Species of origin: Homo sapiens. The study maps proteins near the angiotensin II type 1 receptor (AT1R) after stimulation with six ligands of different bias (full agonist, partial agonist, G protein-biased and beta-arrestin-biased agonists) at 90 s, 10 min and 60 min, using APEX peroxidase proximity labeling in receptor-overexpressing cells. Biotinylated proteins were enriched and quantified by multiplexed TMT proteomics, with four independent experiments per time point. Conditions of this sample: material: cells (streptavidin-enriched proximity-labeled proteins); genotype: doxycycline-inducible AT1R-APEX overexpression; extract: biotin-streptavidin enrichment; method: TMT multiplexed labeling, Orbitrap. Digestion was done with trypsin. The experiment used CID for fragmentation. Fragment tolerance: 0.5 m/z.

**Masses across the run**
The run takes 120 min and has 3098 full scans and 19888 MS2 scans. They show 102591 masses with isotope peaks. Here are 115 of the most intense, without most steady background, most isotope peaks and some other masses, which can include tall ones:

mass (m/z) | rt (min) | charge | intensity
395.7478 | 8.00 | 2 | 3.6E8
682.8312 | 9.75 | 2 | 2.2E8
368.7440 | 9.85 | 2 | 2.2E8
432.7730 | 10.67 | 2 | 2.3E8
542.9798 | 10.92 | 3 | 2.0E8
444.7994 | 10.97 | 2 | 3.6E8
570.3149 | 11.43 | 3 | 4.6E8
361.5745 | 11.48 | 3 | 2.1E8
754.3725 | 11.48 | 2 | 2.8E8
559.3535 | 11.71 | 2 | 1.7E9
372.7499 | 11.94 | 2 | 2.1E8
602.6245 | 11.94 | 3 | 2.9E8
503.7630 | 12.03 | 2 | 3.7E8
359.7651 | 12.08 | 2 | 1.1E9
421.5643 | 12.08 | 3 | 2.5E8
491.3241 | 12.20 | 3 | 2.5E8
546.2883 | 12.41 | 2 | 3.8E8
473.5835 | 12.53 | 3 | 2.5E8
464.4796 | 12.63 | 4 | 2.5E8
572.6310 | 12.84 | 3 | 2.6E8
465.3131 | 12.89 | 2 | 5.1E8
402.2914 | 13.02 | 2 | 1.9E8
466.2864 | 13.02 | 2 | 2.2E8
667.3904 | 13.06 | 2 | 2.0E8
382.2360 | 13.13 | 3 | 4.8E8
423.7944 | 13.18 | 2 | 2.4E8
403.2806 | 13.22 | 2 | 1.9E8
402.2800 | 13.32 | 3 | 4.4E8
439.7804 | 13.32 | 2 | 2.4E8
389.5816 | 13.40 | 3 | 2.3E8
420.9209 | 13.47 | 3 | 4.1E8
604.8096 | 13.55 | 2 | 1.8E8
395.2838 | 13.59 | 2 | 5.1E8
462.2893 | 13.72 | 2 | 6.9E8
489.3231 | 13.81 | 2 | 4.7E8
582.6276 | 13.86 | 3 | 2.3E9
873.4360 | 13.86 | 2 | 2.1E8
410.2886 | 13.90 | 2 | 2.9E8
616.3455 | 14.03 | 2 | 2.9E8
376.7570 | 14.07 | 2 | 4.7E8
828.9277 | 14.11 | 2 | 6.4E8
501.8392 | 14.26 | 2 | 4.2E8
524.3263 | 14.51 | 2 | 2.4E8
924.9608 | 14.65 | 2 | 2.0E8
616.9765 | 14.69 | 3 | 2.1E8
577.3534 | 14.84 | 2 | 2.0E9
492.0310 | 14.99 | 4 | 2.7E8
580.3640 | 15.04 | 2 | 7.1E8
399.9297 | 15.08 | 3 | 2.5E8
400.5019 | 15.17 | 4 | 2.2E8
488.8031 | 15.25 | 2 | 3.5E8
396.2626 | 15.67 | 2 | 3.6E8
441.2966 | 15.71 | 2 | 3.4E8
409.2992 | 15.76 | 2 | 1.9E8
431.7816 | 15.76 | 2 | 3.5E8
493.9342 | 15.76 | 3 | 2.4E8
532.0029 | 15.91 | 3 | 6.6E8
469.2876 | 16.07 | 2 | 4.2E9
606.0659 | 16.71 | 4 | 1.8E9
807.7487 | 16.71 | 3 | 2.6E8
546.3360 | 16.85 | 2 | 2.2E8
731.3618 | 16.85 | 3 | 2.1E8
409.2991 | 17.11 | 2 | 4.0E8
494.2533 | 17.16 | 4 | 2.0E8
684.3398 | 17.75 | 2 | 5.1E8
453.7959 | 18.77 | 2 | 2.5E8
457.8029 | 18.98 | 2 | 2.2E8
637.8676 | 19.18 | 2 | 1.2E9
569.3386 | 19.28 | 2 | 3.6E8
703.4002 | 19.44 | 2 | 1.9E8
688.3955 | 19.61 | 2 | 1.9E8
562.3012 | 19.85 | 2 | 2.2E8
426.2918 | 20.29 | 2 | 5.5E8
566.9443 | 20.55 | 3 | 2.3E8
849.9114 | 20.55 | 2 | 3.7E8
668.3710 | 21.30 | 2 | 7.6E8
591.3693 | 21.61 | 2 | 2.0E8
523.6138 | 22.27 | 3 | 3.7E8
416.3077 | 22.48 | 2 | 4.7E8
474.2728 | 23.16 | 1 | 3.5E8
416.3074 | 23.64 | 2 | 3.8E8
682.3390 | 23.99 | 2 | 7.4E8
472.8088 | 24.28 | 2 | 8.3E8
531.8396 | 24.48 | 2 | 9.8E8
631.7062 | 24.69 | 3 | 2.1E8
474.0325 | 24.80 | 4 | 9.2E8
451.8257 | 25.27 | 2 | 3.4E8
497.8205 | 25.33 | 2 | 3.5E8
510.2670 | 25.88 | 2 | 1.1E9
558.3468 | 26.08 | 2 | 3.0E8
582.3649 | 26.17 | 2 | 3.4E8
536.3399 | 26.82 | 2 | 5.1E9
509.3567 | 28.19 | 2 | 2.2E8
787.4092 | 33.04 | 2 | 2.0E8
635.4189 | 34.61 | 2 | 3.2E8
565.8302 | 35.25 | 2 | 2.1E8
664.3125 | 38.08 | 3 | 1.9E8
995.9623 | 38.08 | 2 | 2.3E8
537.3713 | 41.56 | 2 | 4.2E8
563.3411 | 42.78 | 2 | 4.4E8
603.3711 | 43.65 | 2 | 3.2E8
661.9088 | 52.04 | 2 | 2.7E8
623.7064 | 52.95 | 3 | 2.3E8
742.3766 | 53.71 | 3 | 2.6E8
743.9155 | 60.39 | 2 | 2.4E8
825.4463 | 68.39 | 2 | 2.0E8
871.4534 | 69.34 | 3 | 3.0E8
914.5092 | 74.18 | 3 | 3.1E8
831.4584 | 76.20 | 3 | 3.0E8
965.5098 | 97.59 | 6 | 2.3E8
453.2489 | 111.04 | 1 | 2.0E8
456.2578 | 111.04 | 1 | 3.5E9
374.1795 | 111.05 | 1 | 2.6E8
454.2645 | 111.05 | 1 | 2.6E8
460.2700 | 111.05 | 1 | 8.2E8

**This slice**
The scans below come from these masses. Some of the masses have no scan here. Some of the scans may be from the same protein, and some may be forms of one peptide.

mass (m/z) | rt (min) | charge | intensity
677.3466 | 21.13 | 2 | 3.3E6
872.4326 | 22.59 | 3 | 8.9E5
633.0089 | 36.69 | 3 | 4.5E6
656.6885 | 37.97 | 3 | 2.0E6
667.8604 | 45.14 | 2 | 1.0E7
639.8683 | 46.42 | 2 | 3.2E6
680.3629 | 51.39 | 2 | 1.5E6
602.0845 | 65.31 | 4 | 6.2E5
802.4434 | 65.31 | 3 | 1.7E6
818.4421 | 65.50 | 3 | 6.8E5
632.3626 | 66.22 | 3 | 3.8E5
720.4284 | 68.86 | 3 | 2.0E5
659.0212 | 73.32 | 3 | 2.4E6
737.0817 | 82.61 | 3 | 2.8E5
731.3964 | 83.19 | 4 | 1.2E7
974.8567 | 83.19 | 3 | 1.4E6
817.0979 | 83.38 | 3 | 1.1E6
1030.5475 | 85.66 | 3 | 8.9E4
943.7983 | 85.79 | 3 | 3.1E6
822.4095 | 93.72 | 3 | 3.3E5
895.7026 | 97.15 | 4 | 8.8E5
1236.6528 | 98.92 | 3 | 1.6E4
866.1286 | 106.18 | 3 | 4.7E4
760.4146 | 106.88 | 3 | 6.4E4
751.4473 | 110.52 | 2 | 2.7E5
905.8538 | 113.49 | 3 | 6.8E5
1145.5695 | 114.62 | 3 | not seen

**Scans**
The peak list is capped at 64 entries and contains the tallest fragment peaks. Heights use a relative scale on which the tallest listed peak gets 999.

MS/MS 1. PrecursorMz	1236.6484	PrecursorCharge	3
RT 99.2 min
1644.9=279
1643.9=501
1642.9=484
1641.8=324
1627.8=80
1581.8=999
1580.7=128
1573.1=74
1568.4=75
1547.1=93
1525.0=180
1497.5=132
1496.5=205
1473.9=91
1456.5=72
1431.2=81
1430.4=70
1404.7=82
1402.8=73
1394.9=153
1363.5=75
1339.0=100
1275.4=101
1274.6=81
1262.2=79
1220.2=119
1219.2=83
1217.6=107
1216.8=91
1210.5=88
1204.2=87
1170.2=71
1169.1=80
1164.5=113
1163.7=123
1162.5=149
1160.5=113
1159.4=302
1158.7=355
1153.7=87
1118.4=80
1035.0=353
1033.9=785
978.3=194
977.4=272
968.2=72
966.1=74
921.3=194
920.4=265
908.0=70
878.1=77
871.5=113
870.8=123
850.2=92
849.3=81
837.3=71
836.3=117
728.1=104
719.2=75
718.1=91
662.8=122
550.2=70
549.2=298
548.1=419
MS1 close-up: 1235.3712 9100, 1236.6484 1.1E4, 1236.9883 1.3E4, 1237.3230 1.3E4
Peak assignments: 548.1 y4, 662.8 b9++, 718.1 y6, 849.3 y7, 870.8 b13++, 878.1 y16++, 920.4 y8, 921.3 y8 M+1, 977.4 b15++, 1033.9 b16++, 1153.7 b19++, 1217.6 b20++, 1274.6 y11, 1394.9 b23++, 1402.8 y12, 1430.4 b24++, 1473.9 y13, 1580.7 b27++, 1641.8 y15
Proposed sequence: (+229.16)-LQ(+0.98)VEHPC(+57.02)TEMVADVNLPAAQLQIAMGIPLYR (low, 45%); alternatively (+229.16)-LQVEHPC(+57.02)TEMVADVN(+0.98)LPAAQLQIAMGIPLYR (very low, 30%)
Protein: Acetyl-CoA carboxylase 1 (ACACA, Q13085), if the peptide is right

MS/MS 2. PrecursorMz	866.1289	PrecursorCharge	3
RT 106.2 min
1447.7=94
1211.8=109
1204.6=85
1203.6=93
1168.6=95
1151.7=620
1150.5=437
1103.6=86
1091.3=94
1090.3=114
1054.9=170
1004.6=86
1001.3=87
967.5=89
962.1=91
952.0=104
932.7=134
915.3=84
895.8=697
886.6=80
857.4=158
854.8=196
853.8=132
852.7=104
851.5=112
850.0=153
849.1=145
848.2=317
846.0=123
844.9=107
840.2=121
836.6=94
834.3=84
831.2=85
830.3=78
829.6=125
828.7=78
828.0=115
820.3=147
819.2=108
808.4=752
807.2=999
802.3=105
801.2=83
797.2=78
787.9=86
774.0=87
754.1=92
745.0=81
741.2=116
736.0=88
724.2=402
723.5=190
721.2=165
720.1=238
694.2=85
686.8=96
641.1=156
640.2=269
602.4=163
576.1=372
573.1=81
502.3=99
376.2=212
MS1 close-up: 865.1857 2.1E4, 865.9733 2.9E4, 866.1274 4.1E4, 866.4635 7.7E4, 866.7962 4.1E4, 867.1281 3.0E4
Peak assignments: 502.3 y4, 573.1 y5, 576.1 y10++, 640.2 y11++, 694.2 b4, 720.1 y6, 724.2 b10++, 754.1 y13++, 802.3 y7-NH3, 807.2 b5, 819.2 y7, 895.8 y15++, 952.0 y16++, 1090.3 b7, 1091.3 b7 M+1, 1150.5 y10, 1203.6 b8, 1204.6 b8 M+1, 1211.8 b19++
Proposed sequence: (+229.16)-TEYAIPWLNEPSFVFADVIR (high, 99%)
Protein: Semaphorin-4D (SEMA4D, Q92854)

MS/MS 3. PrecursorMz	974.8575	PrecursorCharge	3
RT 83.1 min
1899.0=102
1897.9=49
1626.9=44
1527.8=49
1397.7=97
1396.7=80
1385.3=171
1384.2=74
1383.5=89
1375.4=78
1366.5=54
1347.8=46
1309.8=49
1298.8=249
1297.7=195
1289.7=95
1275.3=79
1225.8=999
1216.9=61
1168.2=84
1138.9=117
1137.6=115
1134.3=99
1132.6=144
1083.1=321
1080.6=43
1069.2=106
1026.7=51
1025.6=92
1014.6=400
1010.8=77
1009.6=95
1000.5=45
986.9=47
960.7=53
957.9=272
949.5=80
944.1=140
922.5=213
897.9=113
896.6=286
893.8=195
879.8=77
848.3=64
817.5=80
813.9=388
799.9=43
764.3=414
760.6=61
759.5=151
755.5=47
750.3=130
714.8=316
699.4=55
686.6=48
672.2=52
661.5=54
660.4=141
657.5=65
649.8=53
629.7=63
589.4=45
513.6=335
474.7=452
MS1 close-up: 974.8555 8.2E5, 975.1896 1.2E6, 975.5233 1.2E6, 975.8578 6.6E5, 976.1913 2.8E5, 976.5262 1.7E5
Peak assignments: 513.6 b7++, 589.4 y5, 657.5 b4, 660.4 y6, 661.5 y6 M+1, 714.8 b11++, 759.5 y7, 760.6 y7 M+1, 764.3 b12++, 813.9 b13++, 893.8 b14++, 896.6 y8, 949.5 y18++, 957.9 b16++, 1009.6 y9, 1025.6 b7, 1026.7 b7 M+1, 1080.6 y10, 1132.6 b19++, 1137.6 y11, 1297.7 y12 or y24++, 1396.7 y13, 1897.9 y18
Proposed sequence: (+229.16)-VQAERPDTMLGVVC(+57.02)GALHVADVSLR (high, 99%)
Protein: Acetyl-CoA carboxylase 1 (ACACA, Q13085)

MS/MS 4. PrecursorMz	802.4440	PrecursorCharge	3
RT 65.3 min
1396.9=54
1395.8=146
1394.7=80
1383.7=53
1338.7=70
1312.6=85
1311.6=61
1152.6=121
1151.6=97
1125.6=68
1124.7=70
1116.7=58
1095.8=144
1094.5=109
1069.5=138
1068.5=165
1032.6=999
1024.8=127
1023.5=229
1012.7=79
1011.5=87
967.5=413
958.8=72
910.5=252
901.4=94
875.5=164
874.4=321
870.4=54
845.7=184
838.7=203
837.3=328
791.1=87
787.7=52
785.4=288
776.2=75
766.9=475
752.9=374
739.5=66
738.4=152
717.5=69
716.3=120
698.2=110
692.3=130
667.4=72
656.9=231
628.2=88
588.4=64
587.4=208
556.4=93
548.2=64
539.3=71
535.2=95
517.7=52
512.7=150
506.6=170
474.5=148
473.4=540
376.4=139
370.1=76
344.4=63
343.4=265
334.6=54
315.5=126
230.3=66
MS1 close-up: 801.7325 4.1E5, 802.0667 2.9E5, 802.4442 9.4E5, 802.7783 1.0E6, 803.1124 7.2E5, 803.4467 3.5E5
Peak assignments: 343.4 b1, 376.4 y1, 473.4 y2, 474.5 y2 M+1, 539.3 b3, 587.4 y3, 588.4 y3 M+1, 628.2 y9++, 667.4 b4, 692.3 y11++, 698.2 b11++, 716.3 y4, 738.4 b5, 739.5 b5 M+1, 766.9 b12++, 785.4 y5-H2O or y12++, 837.3 b6, 845.7 b14++, 870.4 y14++, 874.4 y6, 875.5 y6 M+1, 901.4 b15-NH3++ or b15-H2O++, 967.5 b16++, 1011.5 y7, 1023.5 b7, 1068.5 y8, 1069.5 y8 M+1, 1094.5 b8, 1151.6 b9, 1311.6 y10, 1394.7 b11
Proposed sequence: (+229.16)-IPVQAVWAGWGHASENPK(+229.16) (high, 99%)
Protein: Acetyl-CoA carboxylase 1 (ACACA, Q13085) (or a close relative)

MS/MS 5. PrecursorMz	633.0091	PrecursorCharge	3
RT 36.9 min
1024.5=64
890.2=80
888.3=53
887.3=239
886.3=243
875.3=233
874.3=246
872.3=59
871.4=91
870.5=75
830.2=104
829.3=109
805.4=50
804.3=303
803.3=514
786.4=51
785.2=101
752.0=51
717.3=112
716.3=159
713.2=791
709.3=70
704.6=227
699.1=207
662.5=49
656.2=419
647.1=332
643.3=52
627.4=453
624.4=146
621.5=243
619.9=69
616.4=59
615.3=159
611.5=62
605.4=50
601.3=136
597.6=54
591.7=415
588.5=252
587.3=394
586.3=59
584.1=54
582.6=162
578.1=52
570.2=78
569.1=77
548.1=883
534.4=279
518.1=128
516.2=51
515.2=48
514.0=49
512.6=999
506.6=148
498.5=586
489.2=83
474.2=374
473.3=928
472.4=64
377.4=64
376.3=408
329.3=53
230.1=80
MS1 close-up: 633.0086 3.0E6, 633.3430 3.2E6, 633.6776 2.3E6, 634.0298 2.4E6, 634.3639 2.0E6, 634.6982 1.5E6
Compared with scan 4, the neutral mass is about 508.30 Da lighter. Recurring here: that scan's y1, y2, y3, y4 and y6. Moved by the same mass, divided by the ion's charge: scan 4's b6 to 329.3 (b1 here), b8 to 586.3 (b3 here), b9 to 643.3 (b4 here), b11 to 886.3 (b6 here), b12++ to 512.6 (b7++ here).
Peak assignments: 329.3 b1, 376.3 y1, 377.4 y1 M+1, 473.3 y2, 474.2 y2 M+1, 506.6 y7++, 512.6 b7++, 548.1 b8++, 570.2 y3-NH3, 586.3 b3, 587.3 y3, 591.7 b9++, 615.3 a4, 643.3 b4, 656.2 y10++ or b10++, 713.2 b11++, 716.3 y4, 803.3 y5, 804.3 y5 M+1, 829.3 b5, 874.3 y6, 886.3 b6
Proposed sequence: (+229.16)-VWAGWGHASENPK(+229.16) (high, 99%)
Protein: Acetyl-CoA carboxylase 1 (ACACA, Q13085) (or a close relative)

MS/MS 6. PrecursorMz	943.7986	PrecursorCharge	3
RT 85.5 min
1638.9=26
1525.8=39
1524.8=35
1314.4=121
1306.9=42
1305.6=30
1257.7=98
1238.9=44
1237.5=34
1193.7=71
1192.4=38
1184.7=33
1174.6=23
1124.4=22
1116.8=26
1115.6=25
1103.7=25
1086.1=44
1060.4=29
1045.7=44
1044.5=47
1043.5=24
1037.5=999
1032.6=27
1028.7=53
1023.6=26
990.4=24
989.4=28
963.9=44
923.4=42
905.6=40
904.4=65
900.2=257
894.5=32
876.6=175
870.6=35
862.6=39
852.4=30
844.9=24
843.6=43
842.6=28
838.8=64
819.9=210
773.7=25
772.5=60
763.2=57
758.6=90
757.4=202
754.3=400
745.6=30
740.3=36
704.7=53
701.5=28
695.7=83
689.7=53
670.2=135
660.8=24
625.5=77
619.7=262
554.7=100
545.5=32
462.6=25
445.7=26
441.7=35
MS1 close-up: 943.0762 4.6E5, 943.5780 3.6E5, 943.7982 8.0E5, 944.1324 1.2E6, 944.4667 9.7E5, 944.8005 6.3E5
Peak assignments: 619.7 b9++, 670.2 b10++, 754.3 b12-H2O++, 757.4 y7, 758.6 y7 M+1, 819.9 b13++, 852.4 b5, 904.4 y8, 905.6 y8 M+1, 923.4 b6, 1032.6 y9, 1174.6 y10-H2O, 1192.4 y10, 1237.5 b9, 1305.6 y11, 1524.8 b12, 1525.8 b12 M+1
Proposed sequence: (+229.16)-EMAQYASNITSVLC(+57.02)QFPSQQIAN (fairly high, 90%)
Protein: Acetyl-CoA carboxylase 1 (ACACA, Q13085)

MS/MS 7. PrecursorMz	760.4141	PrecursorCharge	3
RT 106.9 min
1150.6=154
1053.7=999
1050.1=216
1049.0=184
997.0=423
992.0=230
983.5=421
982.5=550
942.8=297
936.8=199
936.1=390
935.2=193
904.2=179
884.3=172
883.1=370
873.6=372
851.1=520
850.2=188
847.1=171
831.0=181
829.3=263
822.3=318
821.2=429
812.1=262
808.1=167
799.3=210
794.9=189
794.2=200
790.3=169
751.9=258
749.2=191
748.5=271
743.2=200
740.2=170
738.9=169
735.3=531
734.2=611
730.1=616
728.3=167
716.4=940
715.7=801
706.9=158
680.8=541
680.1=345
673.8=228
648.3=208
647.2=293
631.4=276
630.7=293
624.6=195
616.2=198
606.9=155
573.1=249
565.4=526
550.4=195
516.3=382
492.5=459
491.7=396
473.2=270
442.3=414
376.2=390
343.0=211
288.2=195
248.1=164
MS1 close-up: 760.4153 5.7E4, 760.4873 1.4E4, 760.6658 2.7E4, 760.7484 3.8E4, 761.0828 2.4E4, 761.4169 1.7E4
Peak assignments: 288.2 y2, 343.0 b1, 516.3 y4, 606.9 b9-H2O++, 616.2 b9++, 647.2 y5, 730.1 b11++, 734.2 y6, 812.1 b5, 821.2 y7, 982.5 b7, 983.5 b7 M+1, 997.0 b16++, 1150.6 y10
Proposed sequence: (+229.16)-LNNLQAVFTDLSSMDLIR (high, 99%)
Protein: Dedicator of cytokinesis protein 5 (DOCK5, Q9H7D0)

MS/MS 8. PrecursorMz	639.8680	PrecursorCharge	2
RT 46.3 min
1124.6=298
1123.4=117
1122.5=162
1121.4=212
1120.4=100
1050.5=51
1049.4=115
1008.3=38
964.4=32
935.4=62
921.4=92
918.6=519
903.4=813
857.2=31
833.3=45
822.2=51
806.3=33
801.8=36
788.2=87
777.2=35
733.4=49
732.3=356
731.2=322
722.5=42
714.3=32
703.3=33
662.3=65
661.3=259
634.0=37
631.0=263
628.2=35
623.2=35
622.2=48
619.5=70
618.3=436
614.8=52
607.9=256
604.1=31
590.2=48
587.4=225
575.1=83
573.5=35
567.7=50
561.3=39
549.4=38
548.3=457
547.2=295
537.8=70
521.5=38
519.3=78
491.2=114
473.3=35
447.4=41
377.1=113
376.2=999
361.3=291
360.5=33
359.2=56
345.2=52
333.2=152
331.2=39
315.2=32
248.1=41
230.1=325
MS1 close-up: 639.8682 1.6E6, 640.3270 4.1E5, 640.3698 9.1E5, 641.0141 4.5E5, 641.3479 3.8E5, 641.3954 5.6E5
Peak assignments: 331.2 y4++, 333.2 a1, 359.2 y1-NH3, 361.3 b1, 376.2 y1, 377.1 y1 M+1, 473.3 y2-H2O, 491.2 y2, 519.3 a2, 547.2 b2, 548.3 y3, 549.4 y3 M+1, 590.2 a3, 618.3 b3, 631.0 parent-H2O++, 661.3 y4, 662.3 y4 M+1, 731.2 b4, 732.3 y5, 733.4 y5 M+1, 788.2 b5, 903.4 b6, 918.6 y6
Proposed sequence: (+229.16)-MWALGDK(+229.16) (high, 99%)
Protein: Acetyl-CoA carboxylase 1 (ACACA, Q13085) (or a close relative)

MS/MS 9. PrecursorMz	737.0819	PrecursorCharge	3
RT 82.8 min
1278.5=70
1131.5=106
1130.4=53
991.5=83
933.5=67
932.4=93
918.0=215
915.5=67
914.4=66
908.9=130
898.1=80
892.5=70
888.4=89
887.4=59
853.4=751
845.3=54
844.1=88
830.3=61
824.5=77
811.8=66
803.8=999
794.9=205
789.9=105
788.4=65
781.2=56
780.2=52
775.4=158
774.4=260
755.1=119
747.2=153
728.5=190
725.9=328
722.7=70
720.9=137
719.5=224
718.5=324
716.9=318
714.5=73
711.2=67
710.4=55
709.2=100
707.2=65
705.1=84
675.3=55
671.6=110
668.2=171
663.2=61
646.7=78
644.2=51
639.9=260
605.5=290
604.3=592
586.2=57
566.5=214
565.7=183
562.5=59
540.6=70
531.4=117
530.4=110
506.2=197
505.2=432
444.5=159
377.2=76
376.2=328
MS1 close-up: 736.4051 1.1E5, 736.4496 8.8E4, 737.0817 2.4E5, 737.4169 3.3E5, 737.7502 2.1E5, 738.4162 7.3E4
Peak assignments: 376.2 y1, 377.2 y1 M+1, 505.2 y2, 506.2 y2 M+1, 530.4 b8++, 531.4 y8-H2O++, 565.7 b9++, 586.2 y3-H2O, 604.3 y3, 668.2 b11++, 675.3 b4, 718.5 y12++ or b12++, 747.2 b13++, 774.4 y5 or b5, 803.8 b14++, 844.1 b15-H2O++, 853.4 b15++, 887.4 b6, 914.4 y7-H2O, 915.5 y7-NH3, 932.4 y7, 933.5 y7 M+1, 1130.4 b9
Proposed sequence: (+229.16)-TMVNVLGDAFGTGIVEK(+229.16) (high, 99%)
Protein: Excitatory amino acid transporter 3 (SLC1A1, P43005)

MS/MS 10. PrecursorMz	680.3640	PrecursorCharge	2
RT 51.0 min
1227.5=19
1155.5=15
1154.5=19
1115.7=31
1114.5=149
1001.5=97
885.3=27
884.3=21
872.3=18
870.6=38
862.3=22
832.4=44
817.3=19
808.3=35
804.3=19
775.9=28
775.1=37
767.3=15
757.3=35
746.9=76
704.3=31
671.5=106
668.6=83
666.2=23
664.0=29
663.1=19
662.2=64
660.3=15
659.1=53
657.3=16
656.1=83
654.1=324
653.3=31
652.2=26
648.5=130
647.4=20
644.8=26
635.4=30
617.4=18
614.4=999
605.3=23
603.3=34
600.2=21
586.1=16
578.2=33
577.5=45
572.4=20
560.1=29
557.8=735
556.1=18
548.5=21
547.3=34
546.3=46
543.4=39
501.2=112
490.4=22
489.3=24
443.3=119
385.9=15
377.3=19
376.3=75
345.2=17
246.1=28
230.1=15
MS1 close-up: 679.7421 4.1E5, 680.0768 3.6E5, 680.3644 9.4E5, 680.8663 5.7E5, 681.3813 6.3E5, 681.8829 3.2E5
Peak assignments: 246.1 y2, 543.4 b3, 603.3 y5, 656.1 b4, 657.3 b4 M+1, 671.5 parent-H2O++, 704.3 y6, 757.3 b5, 1001.5 b7, 1114.5 b8, 1115.7 b8 M+1
Proposed sequence: (+229.16)-DPTLTDELLN (fairly high, 90%)
Protein: Acetyl-CoA carboxylase 1 (ACACA, Q13085)

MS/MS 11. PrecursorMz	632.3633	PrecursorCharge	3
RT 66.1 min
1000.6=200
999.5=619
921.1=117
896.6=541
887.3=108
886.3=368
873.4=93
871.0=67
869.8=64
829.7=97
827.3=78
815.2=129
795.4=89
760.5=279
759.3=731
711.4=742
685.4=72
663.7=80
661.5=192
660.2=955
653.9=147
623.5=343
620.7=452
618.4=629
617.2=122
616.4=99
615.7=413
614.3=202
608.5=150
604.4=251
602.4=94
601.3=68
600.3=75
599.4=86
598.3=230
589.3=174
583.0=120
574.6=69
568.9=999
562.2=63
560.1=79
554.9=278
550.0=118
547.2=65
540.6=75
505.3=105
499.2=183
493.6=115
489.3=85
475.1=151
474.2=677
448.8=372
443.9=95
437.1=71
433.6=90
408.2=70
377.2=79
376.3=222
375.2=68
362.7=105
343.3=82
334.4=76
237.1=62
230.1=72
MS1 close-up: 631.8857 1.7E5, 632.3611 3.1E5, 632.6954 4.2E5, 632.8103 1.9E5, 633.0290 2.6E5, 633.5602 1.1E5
Compared with scan 3, this peptide measures about 1027.48 Da lighter. Shared peaks include that scan's y5, y6, y7 and y8. Shifted by that mass, divided by the ion's charge: scan 3's b19++ to 618.4 (b10++ here).
Peak assignments: 343.3 b1, 375.2 y3, 448.8 y8++, 474.2 y4, 475.1 y4 M+1, 499.2 b3, 505.3 y9++, 540.6 y10++, 568.9 b9++, 589.3 y5, 598.3 b4, 599.4 b4 M+1, 618.4 b10++, 653.9 b11++, 660.2 y6, 711.4 b12++, 759.3 y7, 795.4 b14-H2O++, 815.2 b6, 886.3 b7, 887.3 b7 M+1, 896.6 y8, 999.5 b8, 1000.6 b8 M+1
Proposed sequence: (+229.16)-LGVVC(+57.02)GALHVADVSLR (high, 99%)
Protein: Acetyl-CoA carboxylase 1 (ACACA, Q13085)

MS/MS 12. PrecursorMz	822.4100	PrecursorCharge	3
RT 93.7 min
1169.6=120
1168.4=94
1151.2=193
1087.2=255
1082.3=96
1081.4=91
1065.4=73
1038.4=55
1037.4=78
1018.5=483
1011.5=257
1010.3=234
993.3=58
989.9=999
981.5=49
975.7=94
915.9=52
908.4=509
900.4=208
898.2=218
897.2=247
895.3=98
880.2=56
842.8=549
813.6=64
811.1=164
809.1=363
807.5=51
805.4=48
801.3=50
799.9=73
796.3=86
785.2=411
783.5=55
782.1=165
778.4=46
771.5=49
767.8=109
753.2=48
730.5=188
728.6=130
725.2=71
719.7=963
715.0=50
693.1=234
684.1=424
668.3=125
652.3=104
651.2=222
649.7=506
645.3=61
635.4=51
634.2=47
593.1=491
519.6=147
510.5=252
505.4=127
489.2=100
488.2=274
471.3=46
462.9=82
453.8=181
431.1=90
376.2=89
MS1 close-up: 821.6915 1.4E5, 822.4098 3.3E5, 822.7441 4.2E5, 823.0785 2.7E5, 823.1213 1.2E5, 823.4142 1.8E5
Peak assignments: 431.1 y3, 462.9 b6++ or b2-H2O, 488.2 y4, 489.2 y4 M+1, 593.1 b8++, 634.2 y5-NH3, 649.7 b9++, 651.2 y5, 652.3 y5 M+1, 693.1 b10++, 715.0 y12++, 728.6 b11++, 771.5 y13++, 782.1 y6, 785.2 b12++, 842.8 b13++, 880.2 y7-NH3, 897.2 y7, 908.4 b14++, 989.9 b15++, 1010.3 y8, 1018.5 b16++, 1037.4 b7, 1038.4 b7 M+1, 1081.4 y9, 1168.4 y10
Proposed sequence: (+229.16)-HNQVESIFLSAIDMYGHQF (high, 99%)
Protein: Acetyl-CoA carboxylase 1 (ACACA, Q13085) (or a close relative)

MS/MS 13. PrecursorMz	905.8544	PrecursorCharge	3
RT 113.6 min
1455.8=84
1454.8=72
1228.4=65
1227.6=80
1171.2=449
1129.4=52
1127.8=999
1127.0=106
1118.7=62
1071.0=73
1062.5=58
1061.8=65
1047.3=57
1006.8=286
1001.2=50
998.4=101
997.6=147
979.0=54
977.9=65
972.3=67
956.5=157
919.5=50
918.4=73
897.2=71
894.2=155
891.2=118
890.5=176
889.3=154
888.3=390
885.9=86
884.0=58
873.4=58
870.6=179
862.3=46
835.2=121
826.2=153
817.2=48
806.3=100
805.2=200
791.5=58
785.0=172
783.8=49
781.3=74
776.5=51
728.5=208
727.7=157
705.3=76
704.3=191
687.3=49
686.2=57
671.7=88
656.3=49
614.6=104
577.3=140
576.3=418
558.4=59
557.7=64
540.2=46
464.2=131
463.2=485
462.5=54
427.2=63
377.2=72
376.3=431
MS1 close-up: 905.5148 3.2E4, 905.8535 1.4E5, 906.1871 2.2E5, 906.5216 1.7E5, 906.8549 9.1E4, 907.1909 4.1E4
Peak assignments: 376.3 y1, 377.2 y1 M+1, 463.2 y2, 464.2 y2 M+1, 558.4 y3-H2O, 576.3 y3, 577.3 y3 M+1, 656.3 b4, 671.7 b10++, 704.3 y4, 705.3 y4 M+1, 727.7 b11++, 835.2 b13++, 890.5 b14-H2O++, 918.4 y6, 919.5 y6 M+1, 997.6 b16-H2O++, 1006.8 b16++, 1127.0 b18++, 1227.6 b9, 1228.4 b9 M+1, 1454.8 b11
Proposed sequence: (+229.16)-DPTLTDELLNILTELTQLSK(+229.16) (high, 99%)
Protein: Acetyl-CoA carboxylase 1 (ACACA, Q13085)

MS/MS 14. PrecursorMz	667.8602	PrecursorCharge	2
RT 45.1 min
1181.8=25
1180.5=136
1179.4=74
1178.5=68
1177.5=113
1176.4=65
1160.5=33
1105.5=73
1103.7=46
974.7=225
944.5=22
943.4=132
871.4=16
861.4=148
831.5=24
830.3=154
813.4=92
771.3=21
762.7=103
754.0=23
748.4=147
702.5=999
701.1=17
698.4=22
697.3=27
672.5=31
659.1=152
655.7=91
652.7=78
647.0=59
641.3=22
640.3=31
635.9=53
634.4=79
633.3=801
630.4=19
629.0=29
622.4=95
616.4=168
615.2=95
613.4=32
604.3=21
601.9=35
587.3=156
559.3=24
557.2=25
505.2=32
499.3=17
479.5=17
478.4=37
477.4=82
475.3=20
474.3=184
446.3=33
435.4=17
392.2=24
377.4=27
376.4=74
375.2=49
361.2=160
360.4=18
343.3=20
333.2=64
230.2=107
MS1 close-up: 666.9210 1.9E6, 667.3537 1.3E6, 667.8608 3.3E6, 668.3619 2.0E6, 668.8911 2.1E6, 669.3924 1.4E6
Peak assignments: 333.2 a1, 361.2 b1, 392.2 y3, 446.3 a2, 474.3 b2, 475.3 b2 M+1, 505.2 y4, 559.3 a3, 587.3 b3, 615.2 y5-H2O, 616.4 y5-NH3, 633.3 y5, 634.4 y5 M+1, 659.1 parent-H2O++, 702.5 b4, 748.4 y6, 813.4 b5-NH3, 830.3 b5, 831.5 b5 M+1, 861.4 y7, 943.4 b6, 944.5 b6 M+1, 974.7 y8, 1103.7 b7, 1160.5 b8
Proposed sequence: (+229.16)-MLIDQLC(+57.02)GR (high, 99%)
Protein: Acetyl-CoA carboxylase 1 (ACACA, Q13085)

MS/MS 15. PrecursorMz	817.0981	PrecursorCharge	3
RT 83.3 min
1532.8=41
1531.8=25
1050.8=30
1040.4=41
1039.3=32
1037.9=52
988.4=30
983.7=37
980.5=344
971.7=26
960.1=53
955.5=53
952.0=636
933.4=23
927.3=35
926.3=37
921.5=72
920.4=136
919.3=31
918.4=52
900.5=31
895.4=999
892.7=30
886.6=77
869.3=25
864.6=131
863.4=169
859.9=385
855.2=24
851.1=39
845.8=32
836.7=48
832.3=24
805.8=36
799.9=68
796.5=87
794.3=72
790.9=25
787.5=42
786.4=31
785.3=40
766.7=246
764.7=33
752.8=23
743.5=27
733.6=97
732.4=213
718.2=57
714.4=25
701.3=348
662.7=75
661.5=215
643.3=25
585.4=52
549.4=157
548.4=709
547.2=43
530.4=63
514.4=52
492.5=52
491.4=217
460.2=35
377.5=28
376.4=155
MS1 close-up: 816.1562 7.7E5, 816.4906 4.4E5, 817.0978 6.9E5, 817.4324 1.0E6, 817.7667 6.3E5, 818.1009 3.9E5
Against scan 8, the neutral mass is about 1170.55 Da heavier. Recurring here: that scan's y1, y2, y3, y4 and y6. Moved by the same mass: scan 8's b1 to 1531.8 (b13 here).
Peak assignments: 376.4 y1, 377.5 y1 M+1, 491.4 y2, 492.5 y2 M+1, 514.4 b3, 530.4 y3-H2O, 548.4 y3, 549.4 y3 M+1, 585.4 b4, 643.3 y4-H2O, 661.5 y4, 701.3 b12++, 732.4 y5 or b5, 766.7 b13++, 859.9 y14++ or b14++, 863.4 b6, 895.4 b15++, 900.5 y6-H2O, 918.4 y6, 919.3 y6 M+1, 920.4 b7, 921.5 b7 M+1, 952.0 b16++, 980.5 b17++, 1531.8 b13
Proposed sequence: (+229.16)-NGIAFMGPPSQAMWALGDK(+229.16) (high, 99%)
Protein: Acetyl-CoA carboxylase 1 (ACACA, Q13085)

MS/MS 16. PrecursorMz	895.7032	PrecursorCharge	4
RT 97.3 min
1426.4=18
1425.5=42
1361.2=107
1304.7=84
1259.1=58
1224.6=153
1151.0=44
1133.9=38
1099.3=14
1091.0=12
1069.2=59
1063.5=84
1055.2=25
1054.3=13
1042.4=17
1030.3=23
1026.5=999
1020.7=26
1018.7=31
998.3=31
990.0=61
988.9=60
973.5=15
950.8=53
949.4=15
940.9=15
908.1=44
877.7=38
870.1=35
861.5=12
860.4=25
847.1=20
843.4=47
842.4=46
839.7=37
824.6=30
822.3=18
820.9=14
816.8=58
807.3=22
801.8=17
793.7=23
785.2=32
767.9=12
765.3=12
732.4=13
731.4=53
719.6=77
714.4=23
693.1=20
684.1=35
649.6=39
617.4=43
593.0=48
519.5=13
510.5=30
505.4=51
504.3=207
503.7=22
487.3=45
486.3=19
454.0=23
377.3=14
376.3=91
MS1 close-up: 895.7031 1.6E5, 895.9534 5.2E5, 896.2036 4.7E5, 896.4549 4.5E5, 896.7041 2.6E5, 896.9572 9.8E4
Against scan 12, the neutral mass is about 1114.58 Da heavier. Shared peaks include that scan's b8++, b9++, b12++ and b14++.
Peak assignments: 376.3 y1, 377.3 y1 M+1, 504.3 y2, 505.4 y2 M+1, 593.0 b8++, 617.4 y3, 649.6 b9++, 714.4 y4-NH3, 731.4 y4, 732.4 y4 M+1, 785.2 b12++, 843.4 y5-NH3, 860.4 y5, 861.5 y5 M+1, 908.1 b14++, 1026.5 b24+++, 1063.5 y15++
Proposed sequence: (+229.16)-HNQVESIFLSAIDMYGHQFC(+57.02)IENLQK(+229.16) (fairly high, 90%)
Protein: Acetyl-CoA carboxylase 1 (ACACA, Q13085)

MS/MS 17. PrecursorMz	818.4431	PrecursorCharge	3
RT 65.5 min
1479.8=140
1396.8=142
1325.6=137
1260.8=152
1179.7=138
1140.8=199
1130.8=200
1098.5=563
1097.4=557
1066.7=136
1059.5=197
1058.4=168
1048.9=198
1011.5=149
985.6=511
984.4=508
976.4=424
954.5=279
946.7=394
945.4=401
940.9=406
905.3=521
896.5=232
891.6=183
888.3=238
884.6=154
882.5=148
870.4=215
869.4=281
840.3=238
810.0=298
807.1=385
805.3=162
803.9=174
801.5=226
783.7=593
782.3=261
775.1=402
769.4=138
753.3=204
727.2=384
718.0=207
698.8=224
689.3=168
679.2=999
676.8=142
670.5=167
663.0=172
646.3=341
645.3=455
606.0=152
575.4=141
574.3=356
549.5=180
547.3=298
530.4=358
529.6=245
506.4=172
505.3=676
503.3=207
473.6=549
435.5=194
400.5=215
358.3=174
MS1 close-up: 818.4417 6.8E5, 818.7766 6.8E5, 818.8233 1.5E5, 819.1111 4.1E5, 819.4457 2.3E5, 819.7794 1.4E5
Peak assignments: 503.3 y4, 505.3 b2, 506.4 b2 M+1, 549.5 y10++, 574.3 y5 or a3, 606.0 y11++, 645.3 y6, 663.0 y12++, 679.2 b10++, 689.3 b4, 698.8 y13++, 782.3 y7, 810.0 y15-H2O++, 869.4 y8, 905.3 b14++, 940.9 b15++, 945.4 b6, 976.4 b16++, 984.4 y9, 1048.9 y19++, 1058.4 b7, 1097.4 y10
Proposed sequence: (+229.16)-QFPSQQIANILDSHAATLNR (high, 99%)
Protein: Acetyl-CoA carboxylase 1 (ACACA, Q13085)

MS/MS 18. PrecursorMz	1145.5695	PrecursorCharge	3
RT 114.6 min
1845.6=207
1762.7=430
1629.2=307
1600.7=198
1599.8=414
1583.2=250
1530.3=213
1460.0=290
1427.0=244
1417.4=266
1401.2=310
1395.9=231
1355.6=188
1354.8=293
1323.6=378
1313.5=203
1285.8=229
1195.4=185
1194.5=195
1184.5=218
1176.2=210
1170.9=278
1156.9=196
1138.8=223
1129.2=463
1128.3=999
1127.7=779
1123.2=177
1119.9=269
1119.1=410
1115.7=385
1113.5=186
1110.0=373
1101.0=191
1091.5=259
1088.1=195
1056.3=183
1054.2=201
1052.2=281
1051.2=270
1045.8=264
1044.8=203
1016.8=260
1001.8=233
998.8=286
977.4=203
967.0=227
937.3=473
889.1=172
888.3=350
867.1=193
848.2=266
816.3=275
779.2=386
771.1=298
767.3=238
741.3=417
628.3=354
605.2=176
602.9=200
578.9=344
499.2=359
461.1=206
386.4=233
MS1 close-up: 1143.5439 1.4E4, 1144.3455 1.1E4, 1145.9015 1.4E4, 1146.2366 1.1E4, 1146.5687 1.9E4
Peak assignments: 499.2 y4, 628.3 y5, 741.3 y6, 779.2 b5, 848.2 b6-H2O, 888.3 y7, 889.1 y7 M+1, 937.3 b7, 1051.2 y8, 1056.3 y17++, 1110.0 b19-H2O++, 1119.1 b19++, 1170.9 y19++, 1194.5 b10, 1195.4 b10 M+1, 1323.6 b11, 1599.8 b13, 1600.7 b13 M+1, 1762.7 b14
Proposed sequence: (+229.16)-MVGYVSAGTVEYLYSQDGSFYFLELNPR (high, 99%)
Protein: Acetyl-CoA carboxylase 1 (ACACA, Q13085)

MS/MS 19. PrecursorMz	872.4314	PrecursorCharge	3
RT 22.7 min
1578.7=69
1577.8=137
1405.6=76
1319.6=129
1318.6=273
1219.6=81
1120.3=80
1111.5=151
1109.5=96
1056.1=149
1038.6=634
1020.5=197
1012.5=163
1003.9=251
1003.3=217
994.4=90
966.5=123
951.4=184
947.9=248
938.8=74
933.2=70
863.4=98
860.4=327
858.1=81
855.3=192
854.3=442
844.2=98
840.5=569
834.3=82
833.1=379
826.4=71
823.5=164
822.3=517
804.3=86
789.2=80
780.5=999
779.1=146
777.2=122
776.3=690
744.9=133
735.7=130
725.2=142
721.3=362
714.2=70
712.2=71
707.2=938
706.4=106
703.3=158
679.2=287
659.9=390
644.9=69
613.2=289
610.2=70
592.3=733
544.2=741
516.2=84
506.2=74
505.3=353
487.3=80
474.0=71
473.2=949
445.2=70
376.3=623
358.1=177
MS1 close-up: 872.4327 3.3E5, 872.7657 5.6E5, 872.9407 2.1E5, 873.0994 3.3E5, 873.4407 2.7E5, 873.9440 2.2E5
Peak assignments: 358.1 y1-H2O, 376.3 y1, 445.2 b3, 487.3 y2-H2O, 505.3 y2, 506.2 y2 M+1, 592.3 y3, 610.2 b11++, 613.2 b5, 659.9 b12++, 703.3 b13++ or y4-H2O, 721.3 y4, 744.9 b14-H2O++, 776.3 b6, 777.2 b6 M+1, 780.5 b15-H2O++, 789.2 b15++, 822.3 y5, 823.5 y5 M+1, 833.1 b16++, 938.8 b18-H2O++, 947.9 b18++, 951.4 y6, 1012.5 b19++, 1020.5 y7-H2O, 1038.6 y7, 1056.1 b20++, 1109.5 y8, 1111.5 b21-H2O++, 1120.3 b21++, 1219.6 b11, 1318.6 b12, 1319.6 b12 M+1, 1405.6 b13, 1577.8 b15, 1578.7 b15 M+1
Proposed sequence: (+229.16)-TGGPAYGPSSDVSTASETESEK(+229.16) (high, 99%)
Protein: RNA-binding protein FXR2 (FXR2, P51116)

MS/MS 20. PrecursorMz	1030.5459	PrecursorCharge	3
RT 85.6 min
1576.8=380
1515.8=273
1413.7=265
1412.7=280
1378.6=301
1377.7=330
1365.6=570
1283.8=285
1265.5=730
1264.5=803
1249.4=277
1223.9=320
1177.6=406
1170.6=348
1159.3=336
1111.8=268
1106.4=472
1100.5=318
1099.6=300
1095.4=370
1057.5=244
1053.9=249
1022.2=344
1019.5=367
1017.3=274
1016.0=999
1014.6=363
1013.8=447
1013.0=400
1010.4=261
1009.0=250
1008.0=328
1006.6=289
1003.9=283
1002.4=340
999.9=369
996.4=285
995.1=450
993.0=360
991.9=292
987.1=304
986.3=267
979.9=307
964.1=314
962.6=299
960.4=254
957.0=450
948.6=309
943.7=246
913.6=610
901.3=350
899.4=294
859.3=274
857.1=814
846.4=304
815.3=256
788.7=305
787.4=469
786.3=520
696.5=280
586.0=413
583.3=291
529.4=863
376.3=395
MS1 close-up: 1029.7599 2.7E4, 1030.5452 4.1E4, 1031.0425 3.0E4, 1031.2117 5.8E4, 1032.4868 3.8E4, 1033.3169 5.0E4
Peak assignments: 788.7 b12++, 857.1 b13++, 901.3 y7, 913.6 b14++, 957.0 b15++, 960.4 y15++, 986.3 b7, 996.4 y8-H2O, 1017.3 y16++, 1057.5 b8, 1095.4 b17++, 1159.3 b18++, 1170.6 b9, 1177.6 y9, 1223.9 b19++, 1264.5 y10, 1265.5 y10 M+1, 1283.8 b10, 1377.7 y11, 1378.6 y11 M+1, 1412.7 b11, 1413.7 b11 M+1
Proposed sequence: (+229.16)-ENISNAQALLEYHLSYLQEVEQLR (high, 99%)
Protein: RNA-binding protein FXR2 (FXR2, P51116)

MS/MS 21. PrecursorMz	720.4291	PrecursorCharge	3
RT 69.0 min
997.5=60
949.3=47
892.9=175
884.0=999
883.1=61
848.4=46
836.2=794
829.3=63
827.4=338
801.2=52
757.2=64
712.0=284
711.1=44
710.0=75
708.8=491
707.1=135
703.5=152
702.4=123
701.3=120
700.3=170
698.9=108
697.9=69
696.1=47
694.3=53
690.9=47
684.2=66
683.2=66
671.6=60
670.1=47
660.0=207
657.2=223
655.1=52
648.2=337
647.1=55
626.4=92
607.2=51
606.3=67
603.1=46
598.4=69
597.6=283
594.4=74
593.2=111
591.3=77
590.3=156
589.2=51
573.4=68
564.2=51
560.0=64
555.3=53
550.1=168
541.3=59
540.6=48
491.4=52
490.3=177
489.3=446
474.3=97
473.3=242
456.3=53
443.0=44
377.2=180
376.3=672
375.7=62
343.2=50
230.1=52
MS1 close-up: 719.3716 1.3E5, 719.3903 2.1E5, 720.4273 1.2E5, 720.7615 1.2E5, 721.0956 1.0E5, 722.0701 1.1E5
Peak assignments: 376.3 y1, 377.2 y1 M+1, 489.3 y2, 490.3 y2 M+1, 550.1 b8++, 590.3 y3, 591.3 y3 M+1, 593.2 b3, 597.6 b9-H2O++, 606.3 b9++, 657.2 b10++, 700.3 y4-H2O, 836.2 b13++, 892.9 b14++, 997.5 b7
Proposed sequence: (+229.16)-VTYPPPLTLTEQTLK(+229.16) (fairly high, 90%)
Protein: Cadherin EGF LAG seven-pass G-type receptor 1 (CELSR1, Q9NYQ6)

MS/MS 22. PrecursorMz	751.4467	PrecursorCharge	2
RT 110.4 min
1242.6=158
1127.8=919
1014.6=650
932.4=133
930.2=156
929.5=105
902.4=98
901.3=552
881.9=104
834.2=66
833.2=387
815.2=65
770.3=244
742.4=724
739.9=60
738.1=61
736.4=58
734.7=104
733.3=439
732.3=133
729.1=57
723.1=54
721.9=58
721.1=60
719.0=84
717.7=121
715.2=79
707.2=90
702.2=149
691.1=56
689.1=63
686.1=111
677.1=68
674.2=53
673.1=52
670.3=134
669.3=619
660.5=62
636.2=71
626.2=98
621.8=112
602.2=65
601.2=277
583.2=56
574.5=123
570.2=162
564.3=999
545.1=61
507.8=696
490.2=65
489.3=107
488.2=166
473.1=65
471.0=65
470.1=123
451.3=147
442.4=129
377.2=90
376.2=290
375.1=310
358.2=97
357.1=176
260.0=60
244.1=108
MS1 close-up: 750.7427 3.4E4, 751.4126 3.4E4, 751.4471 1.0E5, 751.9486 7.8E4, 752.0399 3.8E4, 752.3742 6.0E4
Peak assignments: 260.0 y2, 357.1 y3-H2O, 375.1 y3, 470.1 y4-H2O, 488.2 y4, 570.2 b3, 583.2 y5-H2O, 601.2 y5, 602.2 y5 M+1, 669.3 b4, 670.3 b4 M+1, 715.2 y6-NH3, 732.3 y6, 742.4 parent-H2O++, 770.3 b5, 833.2 y7, 834.2 y7 M+1, 901.3 b6, 902.4 b6 M+1, 932.4 y8, 1014.6 b7, 1242.6 b9
Proposed sequence: (+229.16)-NLLVTMLIDQL (high, 99%)
Protein: Acetyl-CoA carboxylase 1 (ACACA, Q13085)

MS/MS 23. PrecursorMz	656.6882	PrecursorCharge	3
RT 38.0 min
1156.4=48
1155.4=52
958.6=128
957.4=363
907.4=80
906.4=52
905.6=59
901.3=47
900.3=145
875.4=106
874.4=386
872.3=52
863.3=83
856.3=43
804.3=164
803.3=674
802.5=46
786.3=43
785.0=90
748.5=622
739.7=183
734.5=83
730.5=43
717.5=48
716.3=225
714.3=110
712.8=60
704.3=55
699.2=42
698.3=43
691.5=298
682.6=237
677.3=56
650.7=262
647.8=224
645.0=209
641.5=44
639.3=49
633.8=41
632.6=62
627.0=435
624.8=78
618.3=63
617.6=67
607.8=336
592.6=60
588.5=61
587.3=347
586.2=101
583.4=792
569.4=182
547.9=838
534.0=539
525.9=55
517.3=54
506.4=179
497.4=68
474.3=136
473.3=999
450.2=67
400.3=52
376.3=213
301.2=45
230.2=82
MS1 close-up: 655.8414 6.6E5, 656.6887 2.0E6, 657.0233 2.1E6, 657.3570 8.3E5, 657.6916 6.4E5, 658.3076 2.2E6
Against scan 5, this peptide measures about 71.04 Da heavier. Recurring here: scan 5's y1, y2, y3, y4, y5, y6 and y7++. Shifted by that mass, divided by the ion's charge: scan 5's b1 to 400.3 (b2 here), b4 to 714.3 (b5 here), b5 to 900.3 (b6 here), b6 to 957.4 (b7 here), b7++ to 547.9 (b8++ here).
Peak assignments: 301.2 b1, 376.3 y1, 400.3 b2, 473.3 y2, 474.3 y2 M+1, 506.4 y7++, 547.9 b8++, 569.4 y3-H2O, 583.4 b9++, 586.2 b3, 587.3 y3, 588.5 y3 M+1, 627.0 b10++, 639.3 b4-H2O, 647.8 y10-NH3++ or y10-H2O++, 650.7 parent-H2O+++, 691.5 b11++, 698.3 y4-H2O, 714.3 b5, 716.3 y4, 717.5 y4 M+1, 739.7 b12-H2O++ or b12-NH3++, 748.5 b12++, 785.0 y12++, 786.3 y5-NH3, 803.3 y5, 804.3 y5 M+1, 856.3 y6-H2O, 874.4 y6, 875.4 y6 M+1, 900.3 b6, 901.3 b6 M+1, 957.4 b7, 958.6 b7 M+1
Proposed sequence: (+229.16)-AVWAGWGHASENPK(+229.16) (high, 99%)
Protein: Acetyl-CoA carboxylase 1 (ACACA, Q13085) (or a close relative)

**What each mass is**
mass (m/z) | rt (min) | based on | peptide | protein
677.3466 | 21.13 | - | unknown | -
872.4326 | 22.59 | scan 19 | (+229.16)-TGGPAYGPSSDVSTASETESEK(+229.16) | FXR2
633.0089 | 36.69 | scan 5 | (+229.16)-VWAGWGHASENPK(+229.16) | ACACA (or a close relative)
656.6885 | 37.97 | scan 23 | (+229.16)-AVWAGWGHASENPK(+229.16) | ACACA (or a close relative)
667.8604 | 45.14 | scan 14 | (+229.16)-MLIDQLC(+57.02)GR | ACACA
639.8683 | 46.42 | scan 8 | (+229.16)-MWALGDK(+229.16) | ACACA (or a close relative)
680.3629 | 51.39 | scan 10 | (+229.16)-DPTLTDELLN | ACACA
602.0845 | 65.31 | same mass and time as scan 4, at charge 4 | (+229.16)-IPVQAVWAGWGHASENPK(+229.16) | ACACA (or a close relative)
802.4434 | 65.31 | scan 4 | (+229.16)-IPVQAVWAGWGHASENPK(+229.16) | ACACA (or a close relative)
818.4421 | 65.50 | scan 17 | (+229.16)-QFPSQQIANILDSHAATLNR | ACACA
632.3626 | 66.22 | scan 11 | (+229.16)-LGVVC(+57.02)GALHVADVSLR | ACACA
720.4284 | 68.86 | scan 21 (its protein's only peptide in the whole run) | (+229.16)-VTYPPPLTLTEQTLK(+229.16) | CELSR1 (rests on one peptide)
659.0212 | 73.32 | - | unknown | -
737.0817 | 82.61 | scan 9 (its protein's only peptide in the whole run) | (+229.16)-TMVNVLGDAFGTGIVEK(+229.16) | SLC1A1 (rests on one peptide)
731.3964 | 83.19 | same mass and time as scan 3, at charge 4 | (+229.16)-VQAERPDTMLGVVC(+57.02)GALHVADVSLR | ACACA
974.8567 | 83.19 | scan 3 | (+229.16)-VQAERPDTMLGVVC(+57.02)GALHVADVSLR | ACACA
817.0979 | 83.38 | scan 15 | (+229.16)-NGIAFMGPPSQAMWALGDK(+229.16) | ACACA
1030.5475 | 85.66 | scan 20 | (+229.16)-ENISNAQALLEYHLSYLQEVEQLR | FXR2
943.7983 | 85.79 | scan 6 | (+229.16)-EMAQYASNITSVLC(+57.02)QFPSQQIAN | ACACA
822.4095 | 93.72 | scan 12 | (+229.16)-HNQVESIFLSAIDMYGHQF | ACACA (or a close relative)
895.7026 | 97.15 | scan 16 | (+229.16)-HNQVESIFLSAIDMYGHQFC(+57.02)IENLQK(+229.16) | ACACA
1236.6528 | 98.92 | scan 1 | (+229.16)-LQ(+0.98)VEHPC(+57.02)TEMVADVNLPAAQLQIAMGIPLYR (only a guess) | ACACA, if the peptide is right
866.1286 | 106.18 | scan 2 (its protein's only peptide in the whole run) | (+229.16)-TEYAIPWLNEPSFVFADVIR | SEMA4D (rests on one peptide)
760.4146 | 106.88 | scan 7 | (+229.16)-LNNLQAVFTDLSSMDLIR | DOCK5
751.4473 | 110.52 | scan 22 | (+229.16)-NLLVTMLIDQL | ACACA
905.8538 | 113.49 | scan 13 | (+229.16)-DPTLTDELLNILTELTQLSK(+229.16) | ACACA
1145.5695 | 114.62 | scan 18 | (+229.16)-MVGYVSAGTVEYLYSQDGSFYFLELNPR | ACACA

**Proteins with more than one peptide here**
- Scans 3, 4, 5, 6, 8, 10, 11, 12, 13, 14, 15, 16, 17, 18, 22 and 23: 16 peptides of Acetyl-CoA carboxylase 1 (ACACA, Q13085). These scans cover residues 200-217, 225-243, 414-441, 621-645, 921-954, 1038-1071 and 1097-1122 of its 2346 residues. 5 of the peptides could also come from a close relative. Scan 1 may belong here too.
- Scans 19 and 20: 2 peptides of RNA-binding protein FXR2 (FXR2, P51116). These scans cover residues 352-375 and 438-459 of its 673 residues.